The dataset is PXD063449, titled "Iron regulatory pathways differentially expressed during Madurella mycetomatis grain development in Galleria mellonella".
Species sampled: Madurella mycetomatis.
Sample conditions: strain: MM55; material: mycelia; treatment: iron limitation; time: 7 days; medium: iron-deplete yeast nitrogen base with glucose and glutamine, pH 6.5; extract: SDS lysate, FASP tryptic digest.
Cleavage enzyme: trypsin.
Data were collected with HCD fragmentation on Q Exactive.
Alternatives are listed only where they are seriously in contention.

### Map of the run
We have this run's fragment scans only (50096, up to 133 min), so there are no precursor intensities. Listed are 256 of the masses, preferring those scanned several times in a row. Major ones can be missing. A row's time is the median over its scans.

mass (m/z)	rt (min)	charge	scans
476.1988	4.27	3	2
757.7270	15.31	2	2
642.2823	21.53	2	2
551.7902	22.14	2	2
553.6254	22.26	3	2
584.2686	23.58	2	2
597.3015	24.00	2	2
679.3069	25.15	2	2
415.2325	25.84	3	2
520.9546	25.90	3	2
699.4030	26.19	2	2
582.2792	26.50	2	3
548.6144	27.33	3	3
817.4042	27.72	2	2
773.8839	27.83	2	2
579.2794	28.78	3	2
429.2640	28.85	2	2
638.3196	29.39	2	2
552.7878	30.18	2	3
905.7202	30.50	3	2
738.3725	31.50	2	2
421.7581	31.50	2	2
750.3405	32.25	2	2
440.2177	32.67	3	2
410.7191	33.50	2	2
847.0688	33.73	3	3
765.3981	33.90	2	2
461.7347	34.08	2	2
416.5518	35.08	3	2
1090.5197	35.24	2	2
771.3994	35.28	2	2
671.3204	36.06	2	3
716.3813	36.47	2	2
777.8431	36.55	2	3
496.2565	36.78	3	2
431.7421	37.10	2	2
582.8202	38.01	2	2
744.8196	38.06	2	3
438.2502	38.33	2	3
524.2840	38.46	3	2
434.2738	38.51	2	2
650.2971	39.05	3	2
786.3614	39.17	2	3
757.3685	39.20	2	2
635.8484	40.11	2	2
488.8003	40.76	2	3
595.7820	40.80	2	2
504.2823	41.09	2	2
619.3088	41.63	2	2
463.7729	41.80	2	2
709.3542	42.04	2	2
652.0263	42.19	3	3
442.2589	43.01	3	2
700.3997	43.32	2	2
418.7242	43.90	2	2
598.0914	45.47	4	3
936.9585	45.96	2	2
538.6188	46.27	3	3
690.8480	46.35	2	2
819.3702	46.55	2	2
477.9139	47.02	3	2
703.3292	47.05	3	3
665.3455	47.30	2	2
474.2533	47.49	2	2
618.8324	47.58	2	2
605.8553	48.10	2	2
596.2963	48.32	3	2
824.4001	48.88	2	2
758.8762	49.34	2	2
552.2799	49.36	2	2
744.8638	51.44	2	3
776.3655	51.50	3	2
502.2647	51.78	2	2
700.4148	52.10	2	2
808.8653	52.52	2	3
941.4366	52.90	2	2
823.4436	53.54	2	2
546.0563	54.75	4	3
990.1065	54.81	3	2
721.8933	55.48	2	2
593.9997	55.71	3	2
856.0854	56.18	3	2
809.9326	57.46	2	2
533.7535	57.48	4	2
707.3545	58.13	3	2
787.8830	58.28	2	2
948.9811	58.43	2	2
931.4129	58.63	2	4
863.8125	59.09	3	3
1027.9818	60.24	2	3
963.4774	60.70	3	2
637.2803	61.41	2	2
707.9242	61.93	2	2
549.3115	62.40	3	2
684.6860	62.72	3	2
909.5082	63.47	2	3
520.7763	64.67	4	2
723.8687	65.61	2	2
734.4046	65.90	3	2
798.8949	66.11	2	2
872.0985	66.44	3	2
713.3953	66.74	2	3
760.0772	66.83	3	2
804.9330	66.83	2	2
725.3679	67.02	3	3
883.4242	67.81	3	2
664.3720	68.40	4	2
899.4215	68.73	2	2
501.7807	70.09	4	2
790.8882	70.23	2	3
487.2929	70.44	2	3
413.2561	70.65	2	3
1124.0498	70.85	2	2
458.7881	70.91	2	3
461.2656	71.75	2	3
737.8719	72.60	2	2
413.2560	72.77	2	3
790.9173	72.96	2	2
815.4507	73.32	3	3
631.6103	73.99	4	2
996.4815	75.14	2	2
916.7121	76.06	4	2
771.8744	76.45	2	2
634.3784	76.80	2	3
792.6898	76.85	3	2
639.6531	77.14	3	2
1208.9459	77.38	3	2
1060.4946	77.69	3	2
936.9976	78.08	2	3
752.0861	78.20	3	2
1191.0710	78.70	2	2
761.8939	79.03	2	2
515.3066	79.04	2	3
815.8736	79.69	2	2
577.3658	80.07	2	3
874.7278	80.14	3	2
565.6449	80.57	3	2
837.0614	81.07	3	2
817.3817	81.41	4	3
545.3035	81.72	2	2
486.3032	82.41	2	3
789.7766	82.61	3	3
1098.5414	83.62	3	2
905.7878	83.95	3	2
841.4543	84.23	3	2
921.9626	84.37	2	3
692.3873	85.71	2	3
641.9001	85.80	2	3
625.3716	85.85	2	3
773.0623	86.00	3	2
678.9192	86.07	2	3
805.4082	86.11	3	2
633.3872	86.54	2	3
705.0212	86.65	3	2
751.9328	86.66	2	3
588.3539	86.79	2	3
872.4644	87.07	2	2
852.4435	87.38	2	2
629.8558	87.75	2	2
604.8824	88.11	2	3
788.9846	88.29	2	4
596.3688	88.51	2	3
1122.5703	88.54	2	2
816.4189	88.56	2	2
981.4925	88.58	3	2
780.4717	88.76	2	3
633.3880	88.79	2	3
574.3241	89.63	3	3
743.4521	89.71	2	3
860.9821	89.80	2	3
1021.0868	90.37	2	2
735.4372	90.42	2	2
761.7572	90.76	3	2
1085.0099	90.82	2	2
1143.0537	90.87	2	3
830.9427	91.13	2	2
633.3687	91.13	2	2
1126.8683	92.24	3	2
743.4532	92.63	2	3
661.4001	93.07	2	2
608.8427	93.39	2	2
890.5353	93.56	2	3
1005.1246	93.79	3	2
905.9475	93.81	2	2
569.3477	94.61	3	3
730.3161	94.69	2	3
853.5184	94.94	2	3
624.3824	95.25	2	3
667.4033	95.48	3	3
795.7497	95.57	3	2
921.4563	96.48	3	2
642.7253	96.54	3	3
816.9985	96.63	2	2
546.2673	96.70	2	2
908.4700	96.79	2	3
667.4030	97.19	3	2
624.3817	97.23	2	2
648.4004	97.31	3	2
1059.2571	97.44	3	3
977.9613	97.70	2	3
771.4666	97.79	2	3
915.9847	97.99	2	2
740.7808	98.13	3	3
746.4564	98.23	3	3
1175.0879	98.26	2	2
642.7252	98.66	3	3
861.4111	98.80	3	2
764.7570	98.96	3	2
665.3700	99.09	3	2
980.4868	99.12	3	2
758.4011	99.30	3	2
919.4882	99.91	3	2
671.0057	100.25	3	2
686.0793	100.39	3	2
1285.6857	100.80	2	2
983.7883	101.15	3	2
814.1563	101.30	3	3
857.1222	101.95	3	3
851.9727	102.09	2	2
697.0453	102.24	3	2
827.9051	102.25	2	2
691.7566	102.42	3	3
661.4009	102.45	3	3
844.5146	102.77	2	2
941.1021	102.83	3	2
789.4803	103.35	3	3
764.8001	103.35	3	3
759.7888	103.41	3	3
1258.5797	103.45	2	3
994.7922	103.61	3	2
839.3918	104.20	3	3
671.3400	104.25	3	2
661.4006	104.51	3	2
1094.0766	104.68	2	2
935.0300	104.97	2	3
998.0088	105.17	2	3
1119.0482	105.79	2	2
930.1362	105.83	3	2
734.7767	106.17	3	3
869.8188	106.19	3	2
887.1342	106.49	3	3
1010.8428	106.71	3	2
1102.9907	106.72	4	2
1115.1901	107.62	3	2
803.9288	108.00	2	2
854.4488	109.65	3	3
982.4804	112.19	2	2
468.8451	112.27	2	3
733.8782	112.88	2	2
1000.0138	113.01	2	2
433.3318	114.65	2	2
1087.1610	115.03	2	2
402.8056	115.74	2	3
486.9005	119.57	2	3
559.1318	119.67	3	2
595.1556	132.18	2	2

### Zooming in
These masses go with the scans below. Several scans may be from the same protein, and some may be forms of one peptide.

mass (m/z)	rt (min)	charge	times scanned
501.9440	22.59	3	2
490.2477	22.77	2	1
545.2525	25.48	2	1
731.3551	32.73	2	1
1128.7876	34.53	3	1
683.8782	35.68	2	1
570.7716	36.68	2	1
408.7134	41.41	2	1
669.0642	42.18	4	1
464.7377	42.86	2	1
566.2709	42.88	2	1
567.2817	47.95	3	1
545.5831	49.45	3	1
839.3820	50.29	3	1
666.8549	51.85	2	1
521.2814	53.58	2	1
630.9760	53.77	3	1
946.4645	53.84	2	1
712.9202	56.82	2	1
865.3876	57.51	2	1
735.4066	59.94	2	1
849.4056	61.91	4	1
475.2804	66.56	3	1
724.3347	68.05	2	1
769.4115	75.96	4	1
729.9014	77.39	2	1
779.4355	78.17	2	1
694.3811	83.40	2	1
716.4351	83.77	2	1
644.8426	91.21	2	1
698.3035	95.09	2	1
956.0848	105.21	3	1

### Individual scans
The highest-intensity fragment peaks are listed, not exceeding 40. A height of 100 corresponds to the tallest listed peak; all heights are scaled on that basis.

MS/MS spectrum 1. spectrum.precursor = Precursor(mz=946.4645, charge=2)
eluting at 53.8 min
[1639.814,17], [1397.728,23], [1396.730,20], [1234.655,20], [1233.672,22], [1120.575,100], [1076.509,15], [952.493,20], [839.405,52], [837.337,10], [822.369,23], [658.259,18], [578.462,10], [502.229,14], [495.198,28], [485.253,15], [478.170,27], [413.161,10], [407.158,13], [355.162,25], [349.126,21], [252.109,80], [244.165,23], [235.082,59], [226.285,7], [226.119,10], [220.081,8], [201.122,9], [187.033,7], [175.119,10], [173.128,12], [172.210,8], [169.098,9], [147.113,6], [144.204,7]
Explained peaks:
* 1120.575 = y9
* 252.109 = b2
* 235.082 = b2-NH3
* 839.405 = y6
* 495.198 = b4
* 478.170 = b4-NH3
* 355.162 = internal PQE
* 822.369 = y6-NH3
* 1397.728 = y11 M+1
* 1233.672 = y10
* 349.126 = b3-NH3
* 952.493 = y7
* 1396.730 = y11
* 658.259 = b5
* 1639.814 = y13
* 485.253 = y3
* 502.229 = internal PQEF
* 407.158 = internal NEY
* 175.119 = y1
* 226.119 = internal PQ
* 169.098 = internal PA
Likeliest peptide: NHNEYLPAIPQEFYR via the M+1 peak
Confidence: 99%

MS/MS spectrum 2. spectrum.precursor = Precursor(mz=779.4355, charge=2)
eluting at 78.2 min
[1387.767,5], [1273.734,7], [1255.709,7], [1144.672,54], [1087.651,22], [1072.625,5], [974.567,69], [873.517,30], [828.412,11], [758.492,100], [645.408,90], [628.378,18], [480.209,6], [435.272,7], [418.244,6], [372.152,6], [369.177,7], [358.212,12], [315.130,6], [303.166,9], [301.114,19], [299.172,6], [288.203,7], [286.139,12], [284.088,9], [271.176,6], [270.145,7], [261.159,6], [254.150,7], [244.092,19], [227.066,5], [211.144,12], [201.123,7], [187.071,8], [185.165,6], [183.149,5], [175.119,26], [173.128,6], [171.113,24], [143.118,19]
Explained peaks:
* 758.492 = y6
* 645.408 = y5
* 974.567 = y8
* 1144.672 = y10
* 873.517 = y7
* 175.119 = y1
* 171.113 = b2
* 1087.651 = y9
* 301.114 = internal DQG
* 143.118 = a2
* 244.092 = internal DQ
* 628.378 = y5-NH3
* 211.144 = internal IP
* 286.139 = b3
* 358.212 = internal PLF
* 187.071 = internal AD
* 288.203 = y2
* 435.272 = y3
* 1255.709 = y11-NH3
* 271.176 = y2-NH3
* 299.172 = internal QGL
* 418.244 = y3-NH3
* 372.152 = internal ADQG
* 315.130 = internal ADQ
* 261.159 = internal LF
* 1387.767 = y12
* 183.149 = internal IP-CO
Likeliest peptide: VADQGLTDIPLFLR
Confidence: 99%

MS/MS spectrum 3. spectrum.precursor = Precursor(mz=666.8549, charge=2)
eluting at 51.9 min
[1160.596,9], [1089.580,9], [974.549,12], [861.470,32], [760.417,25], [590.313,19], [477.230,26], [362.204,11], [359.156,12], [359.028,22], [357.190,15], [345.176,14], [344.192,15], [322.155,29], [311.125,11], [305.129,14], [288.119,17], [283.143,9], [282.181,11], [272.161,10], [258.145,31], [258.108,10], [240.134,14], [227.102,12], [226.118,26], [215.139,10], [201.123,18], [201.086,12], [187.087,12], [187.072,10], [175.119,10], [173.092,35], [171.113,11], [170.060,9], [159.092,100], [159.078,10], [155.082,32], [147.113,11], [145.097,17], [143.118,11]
Explained peaks:
* 173.092 = b2
* 155.082 = b2-H2O
* 861.470 = y8
* 226.118 = b3-H2O
* 477.230 = y4
* 760.417 = y7
* 590.313 = y5
* 145.097 = a2
* 288.119 = internal TAD
* 344.192 = y3-H2O
* 345.176 = y3-NH3
* 974.549 = y9
* 359.156 = b4
* 147.113 = y1
* 171.113 = internal GL
* 143.118 = internal GL-CO
* 362.204 = y3
* 215.139 = internal LT
* 272.161 = internal LTG
* 187.072 = internal AD
* 1089.580 = y10
Likeliest peptide: ATADLTGLLDQSK
Confidence: 99%

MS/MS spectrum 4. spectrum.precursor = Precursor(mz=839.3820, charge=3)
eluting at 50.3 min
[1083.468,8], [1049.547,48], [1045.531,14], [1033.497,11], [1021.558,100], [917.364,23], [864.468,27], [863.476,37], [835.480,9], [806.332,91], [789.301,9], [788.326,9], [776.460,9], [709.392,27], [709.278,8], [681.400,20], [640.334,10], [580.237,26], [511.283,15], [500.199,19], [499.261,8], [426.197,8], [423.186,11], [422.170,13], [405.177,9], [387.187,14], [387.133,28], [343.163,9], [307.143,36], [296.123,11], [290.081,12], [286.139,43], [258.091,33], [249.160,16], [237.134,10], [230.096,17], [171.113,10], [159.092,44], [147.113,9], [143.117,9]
Explained peaks:
* 1021.558 = a10
* 806.332 = y7
* 1049.547 = b10
* 159.092 = Imm-W
* 863.476 = b9
* 307.143 = y2
* 258.091 = internal PC[+57.0215]
* 387.133 = internal PC[+57.0215]E
* 709.392 = b7
* 580.237 = y5
* 917.364 = y8-NH3
* 681.400 = a7
* 500.199 = internal PEGTD
* 230.096 = internal PC[+57.0215]-CO
* 422.170 = y3
* 290.081 = internal C[+57.0215]E
* 405.177 = internal EFQ
* 147.113 = y1
* 343.163 = b4
* 788.326 = y7-H2O
* 835.480 = a9
* 789.301 = y7-NH3
* 709.278 = y6
* 499.261 = b5
Likeliest peptide: SSAPRPLPGWPC[+57.0215]EFQPEGTDC[+57.0215]K
Confidence: 99%

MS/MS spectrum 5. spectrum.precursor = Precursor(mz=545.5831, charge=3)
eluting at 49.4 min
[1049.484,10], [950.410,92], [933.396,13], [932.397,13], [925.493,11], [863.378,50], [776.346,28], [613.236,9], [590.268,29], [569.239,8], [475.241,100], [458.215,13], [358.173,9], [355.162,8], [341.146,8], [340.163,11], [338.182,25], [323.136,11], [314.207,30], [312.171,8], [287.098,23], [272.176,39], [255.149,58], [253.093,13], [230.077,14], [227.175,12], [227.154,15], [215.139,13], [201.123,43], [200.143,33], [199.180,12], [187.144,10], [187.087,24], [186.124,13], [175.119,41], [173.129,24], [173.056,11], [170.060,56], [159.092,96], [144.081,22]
Explained peaks:
* 475.241 = y3
* 159.092 = Imm-W
* 950.410 = y7
* 863.378 = y6
* 175.119 = y1
* 272.176 = a2
* 590.268 = y4
* 776.346 = y5
* 338.182 = y2
* 287.098 = internal GDN
* 230.077 = internal DN
* 933.396 = y7-H2O M+1
* 253.093 = internal DH
* 458.215 = y3-NH3
* 932.397 = y7-H2O
* 173.056 = internal GD
* 1049.484 = y8
* 569.239 = b5-NH3
Likeliest peptide: WLGDNVSSWDHYR
Confidence: 99%

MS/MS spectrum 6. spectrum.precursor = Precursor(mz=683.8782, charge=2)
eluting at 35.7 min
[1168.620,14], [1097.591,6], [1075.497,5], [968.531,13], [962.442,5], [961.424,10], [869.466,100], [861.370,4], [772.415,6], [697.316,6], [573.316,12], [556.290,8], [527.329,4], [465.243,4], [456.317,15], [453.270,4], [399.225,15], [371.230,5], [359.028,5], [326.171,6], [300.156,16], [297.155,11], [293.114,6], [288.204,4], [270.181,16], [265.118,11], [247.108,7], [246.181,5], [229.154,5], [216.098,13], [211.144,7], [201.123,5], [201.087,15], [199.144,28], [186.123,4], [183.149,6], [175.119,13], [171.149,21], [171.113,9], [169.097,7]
Explained peaks:
* 869.466 = y8
* 199.144 = b2
* 171.149 = a2
* 300.156 = internal VAE
* 270.181 = b3
* 201.087 = internal AE
* 399.225 = b4
* 1168.620 = y11
* 175.119 = y1
* 968.531 = y9
* 573.316 = y5
* 297.155 = internal PAQ
* 171.113 = internal VA
* 556.290 = y5-NH3
* 169.097 = internal PA
* 326.171 = internal EVP
* 772.415 = y7
* 371.230 = a4
* 465.243 = internal PAQPA
Likeliest peptide: VVAEVPAQPAVMR
Confidence: 99%

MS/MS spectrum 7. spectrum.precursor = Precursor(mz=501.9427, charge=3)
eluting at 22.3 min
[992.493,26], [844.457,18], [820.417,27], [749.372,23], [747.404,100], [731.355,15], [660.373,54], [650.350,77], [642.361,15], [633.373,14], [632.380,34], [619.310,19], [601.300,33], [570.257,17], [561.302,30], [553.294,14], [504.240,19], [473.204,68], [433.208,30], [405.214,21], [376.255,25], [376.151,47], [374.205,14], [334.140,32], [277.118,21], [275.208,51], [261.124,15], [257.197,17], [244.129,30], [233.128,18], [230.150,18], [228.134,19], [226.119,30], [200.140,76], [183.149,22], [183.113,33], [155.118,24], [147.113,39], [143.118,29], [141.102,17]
Explained peaks:
* 200.140 = a2
* 275.208 = y2
* 147.113 = y1
* 992.493 = y8
* 376.255 = y3
* 749.372 = y6
* 228.134 = b2
* 257.197 = y2-H2O
* 731.355 = y6-H2O
* 553.294 = y9 2+
Likeliest peptide: NLGLLDKEEDTKK via the M+1 peak
Confidence: 99%

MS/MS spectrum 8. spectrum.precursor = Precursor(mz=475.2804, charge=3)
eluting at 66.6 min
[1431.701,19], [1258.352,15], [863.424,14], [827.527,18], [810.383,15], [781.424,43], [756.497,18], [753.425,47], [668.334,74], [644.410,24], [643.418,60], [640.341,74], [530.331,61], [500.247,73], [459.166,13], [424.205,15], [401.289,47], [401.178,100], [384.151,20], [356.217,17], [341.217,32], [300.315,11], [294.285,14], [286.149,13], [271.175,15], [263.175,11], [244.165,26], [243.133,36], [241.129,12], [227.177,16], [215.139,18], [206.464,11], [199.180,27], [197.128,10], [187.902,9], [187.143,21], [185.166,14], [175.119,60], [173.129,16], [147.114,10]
Explained peaks:
* 401.178 = b3
* 668.334 = b6
* 640.341 = a6
* 500.247 = b4
* 530.331 = y4
* 175.119 = y1
* 643.418 = y5
* 753.425 = a7
* 401.289 = y3
* 781.424 = b7
* 243.133 = internal LE
* 199.180 = internal IL-CO
* 384.151 = b3-NH3
* 827.527 = y7
* 756.497 = y6
* 215.139 = internal LE-CO
* 356.217 = internal ILE
* 227.177 = internal IL
* 271.175 = y2-NH3
* 286.149 = b2
* 197.128 = internal VP
Likeliest peptide: REDVPAILELIR
Confidence: 99%

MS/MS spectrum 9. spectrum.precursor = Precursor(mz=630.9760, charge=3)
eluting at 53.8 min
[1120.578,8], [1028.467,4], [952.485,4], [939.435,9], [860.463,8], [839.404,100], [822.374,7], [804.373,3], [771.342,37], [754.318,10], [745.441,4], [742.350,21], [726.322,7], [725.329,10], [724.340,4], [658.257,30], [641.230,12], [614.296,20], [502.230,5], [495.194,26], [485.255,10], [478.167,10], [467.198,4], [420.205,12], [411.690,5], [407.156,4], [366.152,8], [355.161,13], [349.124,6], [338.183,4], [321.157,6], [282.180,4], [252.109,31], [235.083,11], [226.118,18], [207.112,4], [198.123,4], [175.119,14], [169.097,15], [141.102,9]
Explained peaks:
* 839.404 = y6
* 771.342 = b6
* 252.109 = b2
* 658.257 = b5
* 495.194 = b4
* 742.350 = y5
* 614.296 = y4
* 226.118 = internal PQ
* 169.097 = internal PA
* 175.119 = y1
* 355.161 = internal PQE
* 420.205 = y6 2+
* 641.230 = b5-NH3
* 235.083 = b2-NH3
* 485.255 = y3
* 725.329 = y5-NH3
* 754.318 = b6-NH3
* 478.167 = b4-NH3
* 939.435 = b8
* 141.102 = internal PA-CO
* 1120.578 = y9
* 366.152 = b3
* 822.374 = y6-NH3
* 349.124 = b3-NH3
* 321.157 = y2-NH3
* 502.230 = internal PQEF
* 411.690 = y6-NH3 2+
* 407.156 = internal NEY
* 338.183 = y2
* 282.180 = internal LPA
* 198.123 = internal PQ-CO
* 724.340 = y5-H2O
* 952.485 = y7
* 467.198 = a4
Likeliest peptide: NHNEYLPAIPQEFYR
Confidence: 99%

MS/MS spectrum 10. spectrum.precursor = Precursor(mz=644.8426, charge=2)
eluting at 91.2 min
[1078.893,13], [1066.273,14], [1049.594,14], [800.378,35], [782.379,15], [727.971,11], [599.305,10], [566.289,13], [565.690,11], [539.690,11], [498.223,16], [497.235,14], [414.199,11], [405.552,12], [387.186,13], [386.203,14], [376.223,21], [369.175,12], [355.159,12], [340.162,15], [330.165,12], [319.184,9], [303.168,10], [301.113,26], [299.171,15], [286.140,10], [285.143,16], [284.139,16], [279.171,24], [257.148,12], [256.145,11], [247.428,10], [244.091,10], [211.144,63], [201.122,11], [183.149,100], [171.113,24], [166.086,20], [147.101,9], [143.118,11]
Compared with scan 2, the neutral mass is about 269.19 Da lighter. Shared peaks include that scan's b2 and b3. Moved by the same mass: scan 2's y3 to 166.086 (y1 here), y5 to 376.223 (y3 here).
Explained peaks:
* 800.378 = b8
* 301.113 = internal DQG
* 279.171 = y2
* 171.113 = b2
* 376.223 = y3
* 166.086 = y1
* 299.171 = internal QGL
* 386.203 = a4
* 566.289 = b6-H2O
* 387.186 = internal GLTD
* 330.165 = internal LTD
* 414.199 = b4
* 143.118 = a2
* 286.140 = b3
Likeliest peptide: VADQGLTDIPLF
Confidence: 99%

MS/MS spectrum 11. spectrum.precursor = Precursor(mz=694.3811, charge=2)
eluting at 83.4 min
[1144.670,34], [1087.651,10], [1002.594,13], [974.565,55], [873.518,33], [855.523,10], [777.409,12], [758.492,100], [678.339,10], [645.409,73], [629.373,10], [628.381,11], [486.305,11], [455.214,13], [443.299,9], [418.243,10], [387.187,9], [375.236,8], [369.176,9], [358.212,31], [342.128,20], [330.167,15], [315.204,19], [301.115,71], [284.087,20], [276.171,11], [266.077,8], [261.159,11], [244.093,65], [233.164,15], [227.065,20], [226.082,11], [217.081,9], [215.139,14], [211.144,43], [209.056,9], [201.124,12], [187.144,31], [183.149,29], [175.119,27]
Compared with scan 2, the neutral mass is about 170.11 Da lighter. Recurring here: scan 2's y1, y5, y6, y7, y8, y9 and y10.
Explained peaks:
* 758.492 = y6
* 645.409 = y5
* 301.115 = b3
* 244.093 = b2
* 974.565 = y8
* 211.144 = internal IP
* 1144.670 = y10
* 873.518 = y7
* 187.144 = internal LT-CO
* 358.212 = internal PLF
* 183.149 = internal IP-CO
* 175.119 = y1
* 284.087 = b3-NH3
* 227.065 = b2-NH3
* 330.167 = internal LTD
* 233.164 = internal LF-CO
* 215.139 = internal LT
* 261.159 = internal LF
* 226.082 = b2-H2O
* 628.381 = y5-NH3
* 418.243 = y3-NH3
* 1087.651 = y9
* 217.081 = internal TD
* 387.187 = internal GLTD
Likeliest peptide: DQGLTDIPLFLR
Confidence: 99%

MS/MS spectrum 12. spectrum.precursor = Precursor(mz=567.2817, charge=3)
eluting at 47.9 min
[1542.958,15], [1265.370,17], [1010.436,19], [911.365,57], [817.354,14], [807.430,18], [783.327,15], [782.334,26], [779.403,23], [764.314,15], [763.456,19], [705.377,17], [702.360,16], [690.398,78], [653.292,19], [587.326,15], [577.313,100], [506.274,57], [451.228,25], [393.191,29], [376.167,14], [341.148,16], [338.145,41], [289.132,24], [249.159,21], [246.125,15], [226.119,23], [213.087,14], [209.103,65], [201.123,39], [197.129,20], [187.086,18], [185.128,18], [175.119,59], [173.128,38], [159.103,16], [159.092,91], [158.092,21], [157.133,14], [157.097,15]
Explained peaks:
* 577.313 = y5
* 690.398 = y6
* 209.103 = b2
* 175.119 = y1
* 506.274 = y4
* 911.365 = b8
* 338.145 = b3
* 201.123 = internal LS
* 173.128 = internal LS-CO
* 393.191 = y3
* 782.334 = b7
* 451.228 = b4
* 289.132 = y2-NH3
* 226.119 = b4 2+
* 158.092 = y1-NH3
* 1010.436 = b9
* 653.292 = b6
* 185.128 = internal IA
* 764.314 = b7-H2O
* 376.167 = y3-NH3
* 157.133 = internal IA-CO
Likeliest peptide: AHELSDEEVIALSMR
Confidence: 99%

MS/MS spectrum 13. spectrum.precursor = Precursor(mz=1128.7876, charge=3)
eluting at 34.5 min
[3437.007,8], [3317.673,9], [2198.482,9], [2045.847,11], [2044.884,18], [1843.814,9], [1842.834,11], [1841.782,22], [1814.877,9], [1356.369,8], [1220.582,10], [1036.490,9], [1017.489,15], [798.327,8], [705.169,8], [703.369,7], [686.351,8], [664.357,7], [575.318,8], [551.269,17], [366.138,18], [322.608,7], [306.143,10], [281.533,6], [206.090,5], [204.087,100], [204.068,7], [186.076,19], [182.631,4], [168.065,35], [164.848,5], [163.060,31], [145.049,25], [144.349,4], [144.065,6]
Explained peaks:
* 204.087 = ox HexNAc
* 168.065 = ox HexNAc-2H2O
* 1841.782 = Y0
* 186.076 = ox HexNAc-H2O
* 366.138 = ox HexHexNAc
* 2044.884 = Y1
* 1017.489 = y10
* 306.143 = b3
* 686.351 = y7-NH3
* 575.318 = y6
* 703.369 = y7
* 144.065 = ox HexNAc fragment
Likeliest peptide: AAYMDSWNAEQGGISN[+1540.5285]K via the M+2 peak
Confidence: 90%

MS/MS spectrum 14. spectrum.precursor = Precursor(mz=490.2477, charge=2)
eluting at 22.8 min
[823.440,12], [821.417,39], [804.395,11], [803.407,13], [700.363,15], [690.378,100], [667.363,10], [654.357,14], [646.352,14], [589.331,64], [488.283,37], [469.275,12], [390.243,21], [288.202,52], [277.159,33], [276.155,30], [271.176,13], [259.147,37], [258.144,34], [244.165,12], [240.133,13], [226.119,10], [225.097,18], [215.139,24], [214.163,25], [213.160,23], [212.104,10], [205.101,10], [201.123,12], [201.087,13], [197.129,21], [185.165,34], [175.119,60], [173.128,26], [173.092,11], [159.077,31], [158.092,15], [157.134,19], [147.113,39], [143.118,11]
Explained peaks:
* 690.378 = y6
* 589.331 = y5
* 175.119 = y1
* 288.202 = y2
* 821.417 = y7
* 488.283 = y4
* 159.077 = b2
* 158.092 = y1-NH3
* 271.176 = y2-NH3
* 201.087 = internal AE
* 803.407 = y7-H2O
* 173.092 = internal TA
* 804.395 = y7-NH3
Likeliest peptide: SAMTTAELR
Confidence: 99%

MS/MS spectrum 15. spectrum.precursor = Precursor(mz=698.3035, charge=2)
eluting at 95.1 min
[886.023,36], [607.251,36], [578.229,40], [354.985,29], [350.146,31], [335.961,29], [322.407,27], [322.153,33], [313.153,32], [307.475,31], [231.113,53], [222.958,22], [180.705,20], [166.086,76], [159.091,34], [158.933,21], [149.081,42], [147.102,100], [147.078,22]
Explained peaks:
* 166.086 = y1
* 578.229 = b4
* 159.091 = Imm-W
* 322.153 = a2
* 313.153 = y2
* 350.146 = b2
Likeliest peptide: YWNNEFTQFF
Confidence: 80%

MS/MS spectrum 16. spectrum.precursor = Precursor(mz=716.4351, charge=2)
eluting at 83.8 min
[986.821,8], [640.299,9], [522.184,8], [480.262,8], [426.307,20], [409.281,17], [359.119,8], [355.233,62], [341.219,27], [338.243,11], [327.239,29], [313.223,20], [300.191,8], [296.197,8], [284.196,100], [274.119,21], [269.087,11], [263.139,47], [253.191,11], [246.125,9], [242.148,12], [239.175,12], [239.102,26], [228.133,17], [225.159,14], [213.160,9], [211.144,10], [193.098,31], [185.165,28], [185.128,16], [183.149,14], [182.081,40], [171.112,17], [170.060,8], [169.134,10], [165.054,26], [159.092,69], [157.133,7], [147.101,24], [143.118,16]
Explained peaks: nothing assigned
Likeliest peptide: unidentified

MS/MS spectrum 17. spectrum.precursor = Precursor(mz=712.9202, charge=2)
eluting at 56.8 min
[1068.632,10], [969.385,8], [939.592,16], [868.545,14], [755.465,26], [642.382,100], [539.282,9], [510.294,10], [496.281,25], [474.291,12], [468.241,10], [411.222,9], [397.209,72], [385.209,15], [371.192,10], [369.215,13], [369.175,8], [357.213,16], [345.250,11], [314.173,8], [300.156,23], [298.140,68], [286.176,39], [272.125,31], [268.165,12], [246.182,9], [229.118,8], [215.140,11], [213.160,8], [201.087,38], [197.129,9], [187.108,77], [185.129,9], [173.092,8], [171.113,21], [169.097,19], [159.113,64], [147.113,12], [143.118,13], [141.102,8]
Explained peaks:
* 642.382 = y6
* 187.108 = b2
* 397.209 = internal PAEV
* 298.140 = internal PAE
* 159.113 = a2
* 286.176 = b3
* 201.087 = internal AE
* 272.125 = internal AEA
* 755.465 = y7
* 300.156 = internal VAE
* 171.113 = internal VA
* 169.097 = b2-H2O
* 357.213 = b4
* 939.592 = y9
* 385.209 = internal AEAI
* 868.545 = y8
* 143.118 = internal VA-CO
* 268.165 = b3-H2O
* 474.291 = y4
* 147.113 = y1
* 345.250 = y3
* 1068.632 = y10
* 371.192 = internal VAEA
* 468.241 = b5-H2O
* 246.182 = y2
* 539.282 = b6-H2O
* 411.222 = internal IPAE
* 185.129 = internal AI
* 173.092 = internal AE-CO
* 314.173 = internal EAI
* 229.118 = internal EV
Likeliest peptide: SVVAEAIIPAEVVK
Confidence: 99%

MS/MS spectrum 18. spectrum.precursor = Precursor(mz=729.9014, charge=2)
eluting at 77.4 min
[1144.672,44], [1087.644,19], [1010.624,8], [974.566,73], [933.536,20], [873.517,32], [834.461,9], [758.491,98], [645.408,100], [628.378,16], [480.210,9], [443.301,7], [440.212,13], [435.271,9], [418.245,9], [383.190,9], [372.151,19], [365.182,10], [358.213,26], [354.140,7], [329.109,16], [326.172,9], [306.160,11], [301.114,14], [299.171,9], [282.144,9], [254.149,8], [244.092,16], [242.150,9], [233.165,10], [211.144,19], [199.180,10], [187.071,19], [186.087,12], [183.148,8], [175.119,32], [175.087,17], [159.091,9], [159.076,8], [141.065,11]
Relative to scan 11, this peptide measures about 71.04 Da heavier. Shared peaks include scan 11's y1, y5, y6, y7, y8, y9 and y10. Shifted by that mass: scan 11's b3 to 372.151 (b4 here).
Explained peaks:
* 645.408 = y5
* 758.491 = y6
* 974.566 = y8
* 1144.672 = y10
* 175.119 = y1
* 873.517 = y7
* 358.213 = internal PLF
* 372.151 = b4
* 1087.644 = y9
* 187.071 = b2
* 211.144 = internal IP
* 244.092 = internal DQ
* 628.378 = y5-NH3
* 301.114 = internal DQG
* 186.087 = internal QG
* 299.171 = internal QGL
* 435.271 = y3
* 326.172 = internal DIP
* 418.245 = y3-NH3
* 159.076 = a2
* 183.148 = internal IP-CO
* 354.140 = b4-H2O
Likeliest peptide: ADQGLTDIPLFLR
Confidence: 99%

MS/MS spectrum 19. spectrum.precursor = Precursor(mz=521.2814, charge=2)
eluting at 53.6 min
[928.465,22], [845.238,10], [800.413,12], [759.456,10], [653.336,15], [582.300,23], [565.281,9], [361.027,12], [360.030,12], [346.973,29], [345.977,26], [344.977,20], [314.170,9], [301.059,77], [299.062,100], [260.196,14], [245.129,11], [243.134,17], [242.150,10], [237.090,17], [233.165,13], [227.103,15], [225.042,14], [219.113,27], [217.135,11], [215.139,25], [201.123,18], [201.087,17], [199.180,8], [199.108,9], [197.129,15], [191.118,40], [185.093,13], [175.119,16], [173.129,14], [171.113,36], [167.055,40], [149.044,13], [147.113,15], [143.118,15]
Explained peaks:
* 171.113 = b2
* 582.300 = y4
* 928.465 = y8
* 175.119 = y1
* 143.118 = a2
* 653.336 = y5
* 800.413 = y6
* 242.150 = b3
* 565.281 = y4-NH3
Likeliest peptide: LGAFAPFYR
Confidence: 99%

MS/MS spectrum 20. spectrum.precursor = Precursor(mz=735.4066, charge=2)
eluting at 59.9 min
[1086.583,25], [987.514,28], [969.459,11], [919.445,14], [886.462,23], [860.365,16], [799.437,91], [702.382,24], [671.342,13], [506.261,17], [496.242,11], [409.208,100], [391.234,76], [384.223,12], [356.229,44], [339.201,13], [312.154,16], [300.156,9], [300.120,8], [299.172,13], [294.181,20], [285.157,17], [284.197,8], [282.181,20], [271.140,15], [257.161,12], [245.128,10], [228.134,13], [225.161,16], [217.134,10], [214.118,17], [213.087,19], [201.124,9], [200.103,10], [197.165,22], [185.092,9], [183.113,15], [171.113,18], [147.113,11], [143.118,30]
Explained peaks:
* 409.208 = internal PPVD
* 799.437 = y7
* 391.234 = y3
* 356.229 = a5
* 143.118 = a2
* 987.514 = y9
* 1086.583 = y10
* 702.382 = y6
* 886.462 = y8
* 294.181 = y2
* 213.087 = internal DP
* 171.113 = b2
* 506.261 = y4
* 285.157 = b4
* 214.118 = internal GGV
* 312.154 = internal PVD
* 183.113 = internal VT-H2O
* 228.134 = b3
* 384.223 = b5
* 257.161 = a4
* 147.113 = y1
* 217.134 = internal PF-CO
* 245.128 = internal PF
* 185.092 = internal SP
* 201.124 = internal VT
Likeliest peptide: GLGGVVTSPPVDPFK
Confidence: 99%

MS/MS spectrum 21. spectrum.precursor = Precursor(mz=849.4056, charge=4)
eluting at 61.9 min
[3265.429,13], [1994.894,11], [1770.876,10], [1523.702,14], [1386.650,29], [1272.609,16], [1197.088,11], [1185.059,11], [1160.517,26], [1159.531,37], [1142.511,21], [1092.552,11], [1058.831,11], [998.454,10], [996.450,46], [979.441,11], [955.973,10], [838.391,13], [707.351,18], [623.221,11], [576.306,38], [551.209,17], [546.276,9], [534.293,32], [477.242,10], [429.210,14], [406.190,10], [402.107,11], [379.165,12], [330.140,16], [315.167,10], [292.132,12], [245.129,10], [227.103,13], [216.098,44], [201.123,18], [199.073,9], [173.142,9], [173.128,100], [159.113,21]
Explained peaks:
* 173.128 = a2
* 996.450 = y9
* 216.098 = internal NT
* 576.306 = y5
* 1159.531 = y10
* 1386.650 = y12
* 201.123 = b2
* 707.351 = y6
* 1272.609 = y11
* 330.140 = internal NTN
* 1523.702 = y13
* 429.210 = internal VNTN
* 838.391 = y7
* 979.441 = y9-NH3
* 315.167 = b3
Likeliest peptide: TVNTNVIHENGLAEYDVHNLYGTMMSVQSR via the M+2 peak
Confidence: 70%
Also possible: TVNTNVIHEN[+0.9840]GLAEYDVHNLYGTMMSVQSR via the M+1 peak (confidence 15%)

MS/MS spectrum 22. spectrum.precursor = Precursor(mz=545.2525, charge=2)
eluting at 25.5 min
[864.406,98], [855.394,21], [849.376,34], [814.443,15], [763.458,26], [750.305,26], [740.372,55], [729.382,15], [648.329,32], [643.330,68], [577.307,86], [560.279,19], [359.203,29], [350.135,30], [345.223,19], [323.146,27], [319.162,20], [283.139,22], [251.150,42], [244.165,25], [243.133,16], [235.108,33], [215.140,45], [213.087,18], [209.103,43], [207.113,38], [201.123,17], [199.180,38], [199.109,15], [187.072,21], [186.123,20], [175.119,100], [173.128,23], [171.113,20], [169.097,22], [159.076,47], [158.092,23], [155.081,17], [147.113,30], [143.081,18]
Explained peaks:
* 175.119 = y1
* 577.307 = y5
* 740.372 = y6
* 207.113 = a2
* 235.108 = b2
* 350.135 = b3
* 158.092 = y1-NH3
* 855.394 = y7
* 560.279 = y5-NH3
Likeliest peptide: YADYPAYAR
Confidence: 98%

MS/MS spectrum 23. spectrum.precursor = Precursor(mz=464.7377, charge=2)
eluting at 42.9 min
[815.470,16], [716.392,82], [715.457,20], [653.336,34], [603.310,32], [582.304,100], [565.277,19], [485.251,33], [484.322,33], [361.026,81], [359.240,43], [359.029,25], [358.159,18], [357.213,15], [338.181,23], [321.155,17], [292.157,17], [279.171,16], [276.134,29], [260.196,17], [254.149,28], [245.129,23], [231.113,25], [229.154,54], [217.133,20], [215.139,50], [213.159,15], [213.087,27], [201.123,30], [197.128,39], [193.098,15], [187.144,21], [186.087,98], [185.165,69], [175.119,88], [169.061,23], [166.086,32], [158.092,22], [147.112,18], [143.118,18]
Compared with scan 19, the neutral mass is about 113.09 Da lighter. Shared peaks include that scan's y1, y4 and y5.
Explained peaks:
* 582.304 = y4
* 175.119 = y1
* 653.336 = y5
* 485.251 = y3
* 276.134 = b3
* 338.181 = y2
* 158.092 = y1-NH3
* 565.277 = y4-NH3
* 321.155 = y2-NH3
Likeliest peptide: GAFAPFYR
Confidence: 99%

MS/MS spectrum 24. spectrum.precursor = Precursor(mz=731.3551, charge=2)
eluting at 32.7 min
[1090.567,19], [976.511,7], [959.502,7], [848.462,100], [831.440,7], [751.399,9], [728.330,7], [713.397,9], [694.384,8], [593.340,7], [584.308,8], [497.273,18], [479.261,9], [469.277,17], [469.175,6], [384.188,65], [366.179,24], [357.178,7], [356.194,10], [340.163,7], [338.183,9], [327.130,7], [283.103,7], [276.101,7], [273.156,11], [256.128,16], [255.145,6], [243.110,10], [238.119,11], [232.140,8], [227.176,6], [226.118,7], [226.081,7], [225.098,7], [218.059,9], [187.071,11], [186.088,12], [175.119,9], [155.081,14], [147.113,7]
Explained peaks:
* 848.462 = y8
* 384.188 = internal QPGT
* 1090.567 = y10
* 256.128 = internal PGT
* 238.119 = internal PGT-H2O
* 187.071 = b2
* 175.119 = y1
* 751.399 = y7
* 232.140 = y2
* 694.384 = y6
* 959.502 = y9-NH3
* 976.511 = y9
* 831.440 = y8-NH3
* 593.340 = y5
* 340.163 = internal NQP
* 226.081 = b3-H2O
* 357.178 = internal PGTT
Likeliest peptide: ADGQNQPGTTIFGR
Confidence: 99%

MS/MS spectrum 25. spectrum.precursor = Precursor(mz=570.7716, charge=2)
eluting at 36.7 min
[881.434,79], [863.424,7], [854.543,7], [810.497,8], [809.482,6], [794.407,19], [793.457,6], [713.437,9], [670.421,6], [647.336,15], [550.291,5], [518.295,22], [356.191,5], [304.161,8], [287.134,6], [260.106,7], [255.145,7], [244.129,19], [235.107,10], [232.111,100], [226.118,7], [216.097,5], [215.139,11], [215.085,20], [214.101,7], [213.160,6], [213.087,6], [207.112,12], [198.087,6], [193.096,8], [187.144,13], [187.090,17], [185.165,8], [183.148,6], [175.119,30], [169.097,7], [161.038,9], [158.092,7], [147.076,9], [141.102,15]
Explained peaks:
* 232.111 = a2
* 881.434 = y7
* 175.119 = y1
* 518.295 = y4
* 794.407 = y6
* 647.336 = y5
* 187.144 = internal TL-CO
* 207.112 = internal SF-CO
* 215.139 = internal TL
* 235.107 = internal SF
* 304.161 = y2
* 863.424 = y7-H2O
* 158.092 = y1-NH3
* 260.106 = b2
* 287.134 = y2-NH3
Likeliest peptide: C[+57.0215]VSFETLER
Confidence: 99%

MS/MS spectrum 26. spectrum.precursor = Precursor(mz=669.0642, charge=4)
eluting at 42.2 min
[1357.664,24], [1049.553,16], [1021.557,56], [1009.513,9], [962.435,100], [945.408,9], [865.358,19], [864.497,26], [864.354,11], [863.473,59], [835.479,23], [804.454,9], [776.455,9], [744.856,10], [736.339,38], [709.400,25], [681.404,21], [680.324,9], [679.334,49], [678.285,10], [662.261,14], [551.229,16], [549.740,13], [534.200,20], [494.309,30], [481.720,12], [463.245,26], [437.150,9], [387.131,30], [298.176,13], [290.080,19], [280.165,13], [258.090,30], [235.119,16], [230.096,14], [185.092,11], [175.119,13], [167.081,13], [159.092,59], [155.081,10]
Explained peaks:
* 962.435 = y8
* 159.092 = Imm-W
* 863.473 = b9
* 1021.557 = a10
* 736.339 = y6
* 387.131 = internal PC[+57.0215]E
* 463.245 = y3
* 709.400 = b7
* 835.479 = a9
* 681.404 = a7
* 534.200 = internal PC[+57.0215]EF
* 1049.553 = b10
* 662.261 = internal PC[+57.0215]EFQ
* 175.119 = y1
* 481.720 = y8 2+
* 437.150 = internal C[+57.0215]EF
* 945.408 = y8-NH3
Likeliest peptide: SSAPRPLPGWPC[+57.0215]EFQPEGTDC[+57.0215]KR via the M+1 peak
Confidence: 90%

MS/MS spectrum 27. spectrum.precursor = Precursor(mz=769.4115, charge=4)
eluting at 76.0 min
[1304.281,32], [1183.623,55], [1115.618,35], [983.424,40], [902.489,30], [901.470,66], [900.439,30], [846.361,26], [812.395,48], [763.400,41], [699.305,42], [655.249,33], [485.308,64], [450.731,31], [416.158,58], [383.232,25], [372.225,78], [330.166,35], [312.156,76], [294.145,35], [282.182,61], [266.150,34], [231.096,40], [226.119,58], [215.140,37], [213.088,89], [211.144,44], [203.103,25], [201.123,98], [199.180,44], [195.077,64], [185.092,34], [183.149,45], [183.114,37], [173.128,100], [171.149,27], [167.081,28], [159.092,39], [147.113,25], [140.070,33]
Explained peaks:
* 213.088 = b2-H2O
* 372.225 = y3
* 312.156 = b3-H2O
* 901.470 = b23 3+
* 485.308 = y4
* 416.158 = internal HYD
* 1183.623 = y10
* 699.305 = internal PSVHYD
* 763.400 = y6
* 231.096 = b2
* 330.166 = b3
* 450.731 = y7 2+
* 147.113 = y1
* 203.103 = a2
Likeliest peptide: ETVVTVLTPIRYELEFPSVHYDLPQK via the M+1 peak
Confidence: 90%

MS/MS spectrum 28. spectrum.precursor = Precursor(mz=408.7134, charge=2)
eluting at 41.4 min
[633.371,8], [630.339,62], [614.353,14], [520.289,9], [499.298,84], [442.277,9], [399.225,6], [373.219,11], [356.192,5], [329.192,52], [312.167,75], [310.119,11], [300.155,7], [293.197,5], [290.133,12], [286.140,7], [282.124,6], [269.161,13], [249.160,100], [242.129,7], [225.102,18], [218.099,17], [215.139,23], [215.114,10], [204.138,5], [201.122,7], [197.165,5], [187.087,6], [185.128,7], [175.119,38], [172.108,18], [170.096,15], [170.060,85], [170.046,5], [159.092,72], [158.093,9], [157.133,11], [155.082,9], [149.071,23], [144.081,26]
Explained peaks:
* 499.298 = y5
* 312.167 = y3-NH3
* 159.092 = Imm-W
* 630.339 = y6
* 329.192 = y3
* 175.119 = y1
* 290.133 = a2
* 215.114 = y2-NH3
* 158.093 = y1-NH3
* 442.277 = y4
* 155.082 = internal PG
Likeliest peptide: WMGLPGR
Confidence: 99%

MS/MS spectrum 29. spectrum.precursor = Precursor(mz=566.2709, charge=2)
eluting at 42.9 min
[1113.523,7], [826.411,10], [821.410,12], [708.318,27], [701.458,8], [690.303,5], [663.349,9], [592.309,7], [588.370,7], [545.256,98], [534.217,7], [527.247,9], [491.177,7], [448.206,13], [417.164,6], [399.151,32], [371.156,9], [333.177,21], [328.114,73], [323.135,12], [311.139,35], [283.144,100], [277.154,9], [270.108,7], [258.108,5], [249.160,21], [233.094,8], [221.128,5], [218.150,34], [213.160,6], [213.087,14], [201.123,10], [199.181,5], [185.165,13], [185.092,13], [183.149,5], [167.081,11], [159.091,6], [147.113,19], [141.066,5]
Explained peaks:
* 283.144 = a2
* 545.256 = y5
* 328.114 = internal PDD
* 311.139 = b2
* 218.150 = y2
* 399.151 = internal PDDA
* 708.318 = y6
* 249.160 = internal YL-CO
* 333.177 = y3
* 147.113 = y1
* 213.087 = internal PD
* 185.092 = internal PD-CO
* 448.206 = y4
* 821.410 = y7
* 201.123 = y2-NH3
* 527.247 = y5-H2O
* 277.154 = internal YL
* 491.177 = internal YPDD
* 690.303 = y6-H2O
Likeliest peptide: FYLYPDDAK
Confidence: 99%

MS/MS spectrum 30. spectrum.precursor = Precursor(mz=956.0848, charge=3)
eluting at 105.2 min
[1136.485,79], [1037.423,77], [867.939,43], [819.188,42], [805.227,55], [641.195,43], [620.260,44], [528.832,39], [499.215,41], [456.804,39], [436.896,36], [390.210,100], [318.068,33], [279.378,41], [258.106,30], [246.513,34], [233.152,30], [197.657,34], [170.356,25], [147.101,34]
Explained peaks:
* 390.210 = y4
* 1136.485 = y11
* 1037.423 = y10
* 620.260 = y6
Likeliest peptide: C[+57.0215]FPFWQELLSC[+57.0215]YVVNSTDDDASGR
Confidence: 60%

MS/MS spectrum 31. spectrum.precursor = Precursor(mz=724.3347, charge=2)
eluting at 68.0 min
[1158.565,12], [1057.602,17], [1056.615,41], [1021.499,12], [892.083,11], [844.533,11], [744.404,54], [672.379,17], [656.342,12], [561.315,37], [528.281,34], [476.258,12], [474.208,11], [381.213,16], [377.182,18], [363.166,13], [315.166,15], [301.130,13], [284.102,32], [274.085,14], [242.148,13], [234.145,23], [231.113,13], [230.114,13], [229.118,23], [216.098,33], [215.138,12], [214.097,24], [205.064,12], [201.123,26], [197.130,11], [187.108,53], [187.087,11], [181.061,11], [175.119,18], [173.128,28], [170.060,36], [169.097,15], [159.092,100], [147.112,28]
Explained peaks:
* 159.092 = Imm-W
* 528.281 = y4
* 284.102 = b2-NH3
* 147.112 = y1
* 234.145 = y2
* 377.182 = internal FTQ
* 381.213 = y3
* 301.130 = b2
* 656.342 = y5
Likeliest peptide: WNNEFTQFFSK
Confidence: 99%

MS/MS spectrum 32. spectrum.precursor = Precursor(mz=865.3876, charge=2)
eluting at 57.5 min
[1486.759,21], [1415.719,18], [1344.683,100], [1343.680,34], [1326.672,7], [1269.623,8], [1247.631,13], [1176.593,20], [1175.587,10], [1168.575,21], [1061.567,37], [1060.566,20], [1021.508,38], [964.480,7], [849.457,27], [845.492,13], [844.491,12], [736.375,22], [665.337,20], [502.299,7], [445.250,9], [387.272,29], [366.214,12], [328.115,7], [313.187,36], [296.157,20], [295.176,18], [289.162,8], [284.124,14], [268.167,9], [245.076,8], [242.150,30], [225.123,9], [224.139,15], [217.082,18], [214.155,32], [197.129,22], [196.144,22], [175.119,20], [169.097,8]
Explained peaks:
* 1021.508 = y11
* 849.457 = y9
* 736.375 = y8
* 1168.575 = y12
* 175.119 = y1
* 665.337 = y7
* 217.082 = b2
* 445.250 = y5
* 1269.623 = y13
* 289.162 = y3
* 964.480 = y10
* 328.115 = b3-H2O
Likeliest peptide: TDEDTFGDLAGYGVGGR
Confidence: 99%
Probable co-eluting peptide: QLAAPADSETLQDLVR, charge 2, m/z 863.95; its peaks: b2 242.150, b3 313.187, y3 387.272, y4 502.299, y7 844.491, y9 1060.566, y10 1175.587, y12 1343.680

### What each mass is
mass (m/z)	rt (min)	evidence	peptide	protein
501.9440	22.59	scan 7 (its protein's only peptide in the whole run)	NLGLLDKEEDTKK via the M+1 peak	NADH dehydrogenase [ubiquinone] iron-sulfur protein 5 (A0A175VWN6) (rests on one peptide)
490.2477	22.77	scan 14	SAMTTAELR	Probable alpha/beta-glucosidase agdC (A0A175VXC6)
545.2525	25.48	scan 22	YADYPAYAR	Probable alpha/beta-glucosidase agdC (A0A175VXC6)
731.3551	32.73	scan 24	ADGQNQPGTTIFGR	3-hydroxy-3-methylglutaryl coenzyme A reductase (A0A175W7B1)
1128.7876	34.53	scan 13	AAYMDSWNAEQGGISN[+1540.5285]K via the M+2 peak	Probable alpha/beta-glucosidase agdC (A0A175VXC6)
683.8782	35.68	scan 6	VVAEVPAQPAVMR	3-hydroxy-3-methylglutaryl coenzyme A reductase (A0A175W7B1)
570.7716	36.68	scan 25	C[+57.0215]VSFETLER	3-hydroxy-3-methylglutaryl coenzyme A reductase (A0A175W7B1)
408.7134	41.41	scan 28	WMGLPGR	Probable alpha/beta-glucosidase agdC (A0A175VXC6)
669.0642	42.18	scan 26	SSAPRPLPGWPC[+57.0215]EFQPEGTDC[+57.0215]KR via the M+1 peak	Probable alpha/beta-glucosidase agdC (A0A175VXC6)
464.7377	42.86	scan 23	GAFAPFYR	Probable alpha/beta-glucosidase agdC (A0A175VXC6)
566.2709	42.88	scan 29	FYLYPDDAK	Probable alpha/beta-glucosidase agdC (A0A175VXC6)
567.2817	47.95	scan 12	AHELSDEEVIALSMR	3-hydroxy-3-methylglutaryl coenzyme A reductase (A0A175W7B1)
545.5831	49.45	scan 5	WLGDNVSSWDHYR	Probable alpha/beta-glucosidase agdC (A0A175VXC6)
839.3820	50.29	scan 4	SSAPRPLPGWPC[+57.0215]EFQPEGTDC[+57.0215]K	Probable alpha/beta-glucosidase agdC (A0A175VXC6)
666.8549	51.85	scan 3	ATADLTGLLDQSK	3-hydroxy-3-methylglutaryl coenzyme A reductase (A0A175W7B1)
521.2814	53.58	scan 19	LGAFAPFYR	Probable alpha/beta-glucosidase agdC (A0A175VXC6)
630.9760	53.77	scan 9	NHNEYLPAIPQEFYR	Probable alpha/beta-glucosidase agdC (A0A175VXC6)
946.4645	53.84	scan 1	NHNEYLPAIPQEFYR via the M+1 peak	Probable alpha/beta-glucosidase agdC (A0A175VXC6)
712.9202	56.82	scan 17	SVVAEAIIPAEVVK	3-hydroxy-3-methylglutaryl coenzyme A reductase (A0A175W7B1)
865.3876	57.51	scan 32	TDEDTFGDLAGYGVGGR	3-hydroxy-3-methylglutaryl coenzyme A reductase (A0A175W7B1)
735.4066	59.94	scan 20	GLGGVVTSPPVDPFK	3-hydroxy-3-methylglutaryl coenzyme A reductase (A0A175W7B1)
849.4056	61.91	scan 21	TVNTNVIHENGLAEYDVHNLYGTMMSVQSR via the M+2 peak (uncertain)	Probable alpha/beta-glucosidase agdC (A0A175VXC6)
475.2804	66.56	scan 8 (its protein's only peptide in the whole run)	REDVPAILELIR	N-acetyltransferase ats1 (A0A175WF87) (rests on one peptide)
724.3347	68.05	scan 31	WNNEFTQFFSK	Probable alpha/beta-glucosidase agdC (A0A175VXC6)
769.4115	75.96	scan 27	ETVVTVLTPIRYELEFPSVHYDLPQK via the M+1 peak	3-hydroxy-3-methylglutaryl coenzyme A reductase (A0A175W7B1)
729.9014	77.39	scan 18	ADQGLTDIPLFLR	Probable alpha/beta-glucosidase agdC (A0A175VXC6)
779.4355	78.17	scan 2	VADQGLTDIPLFLR	Probable alpha/beta-glucosidase agdC (A0A175VXC6)
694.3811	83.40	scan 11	DQGLTDIPLFLR	Probable alpha/beta-glucosidase agdC (A0A175VXC6)
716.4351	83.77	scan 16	not assigned	-
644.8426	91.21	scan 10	VADQGLTDIPLF	Probable alpha/beta-glucosidase agdC (A0A175VXC6)
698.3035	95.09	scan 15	YWNNEFTQFF (uncertain)	Probable alpha/beta-glucosidase agdC (A0A175VXC6), if the peptide is right
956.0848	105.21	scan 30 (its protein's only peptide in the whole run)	C[+57.0215]FPFWQELLSC[+57.0215]YVVNSTDDDASGR (uncertain)	NADH dehydrogenase [ubiquinone] iron-sulfur protein 5 (A0A175VWN6), if the peptide is right (rests on one peptide)

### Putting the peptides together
- Scans 1, 2, 4, 5, 9, 10, 11, 13, 14, 18, 19, 21, 22, 23, 26, 28, 29 and 31: 17 peptides of Probable alpha/beta-glucosidase agdC (MMYC01_206961, A0A175VXC6). These scans cover residues 359-367, 406-416, 460-482, 513-519, 532-578, 608-620, 660-683, 724-732, 786-799 and 810-818 of its 889 residues. Scan 15 may belong here too.
- Scans 3, 6, 12, 17, 20, 24, 25, 27 and 32: 9 peptides of 3-hydroxy-3-methylglutaryl coenzyme A reductase (MMYC01_203498, A0A175W7B1). These scans cover residues 461-474, 520-534, 553-578, 582-598, 700-712, 726-740, 771-783, 865-873 and 978-991 of its 1181 residues.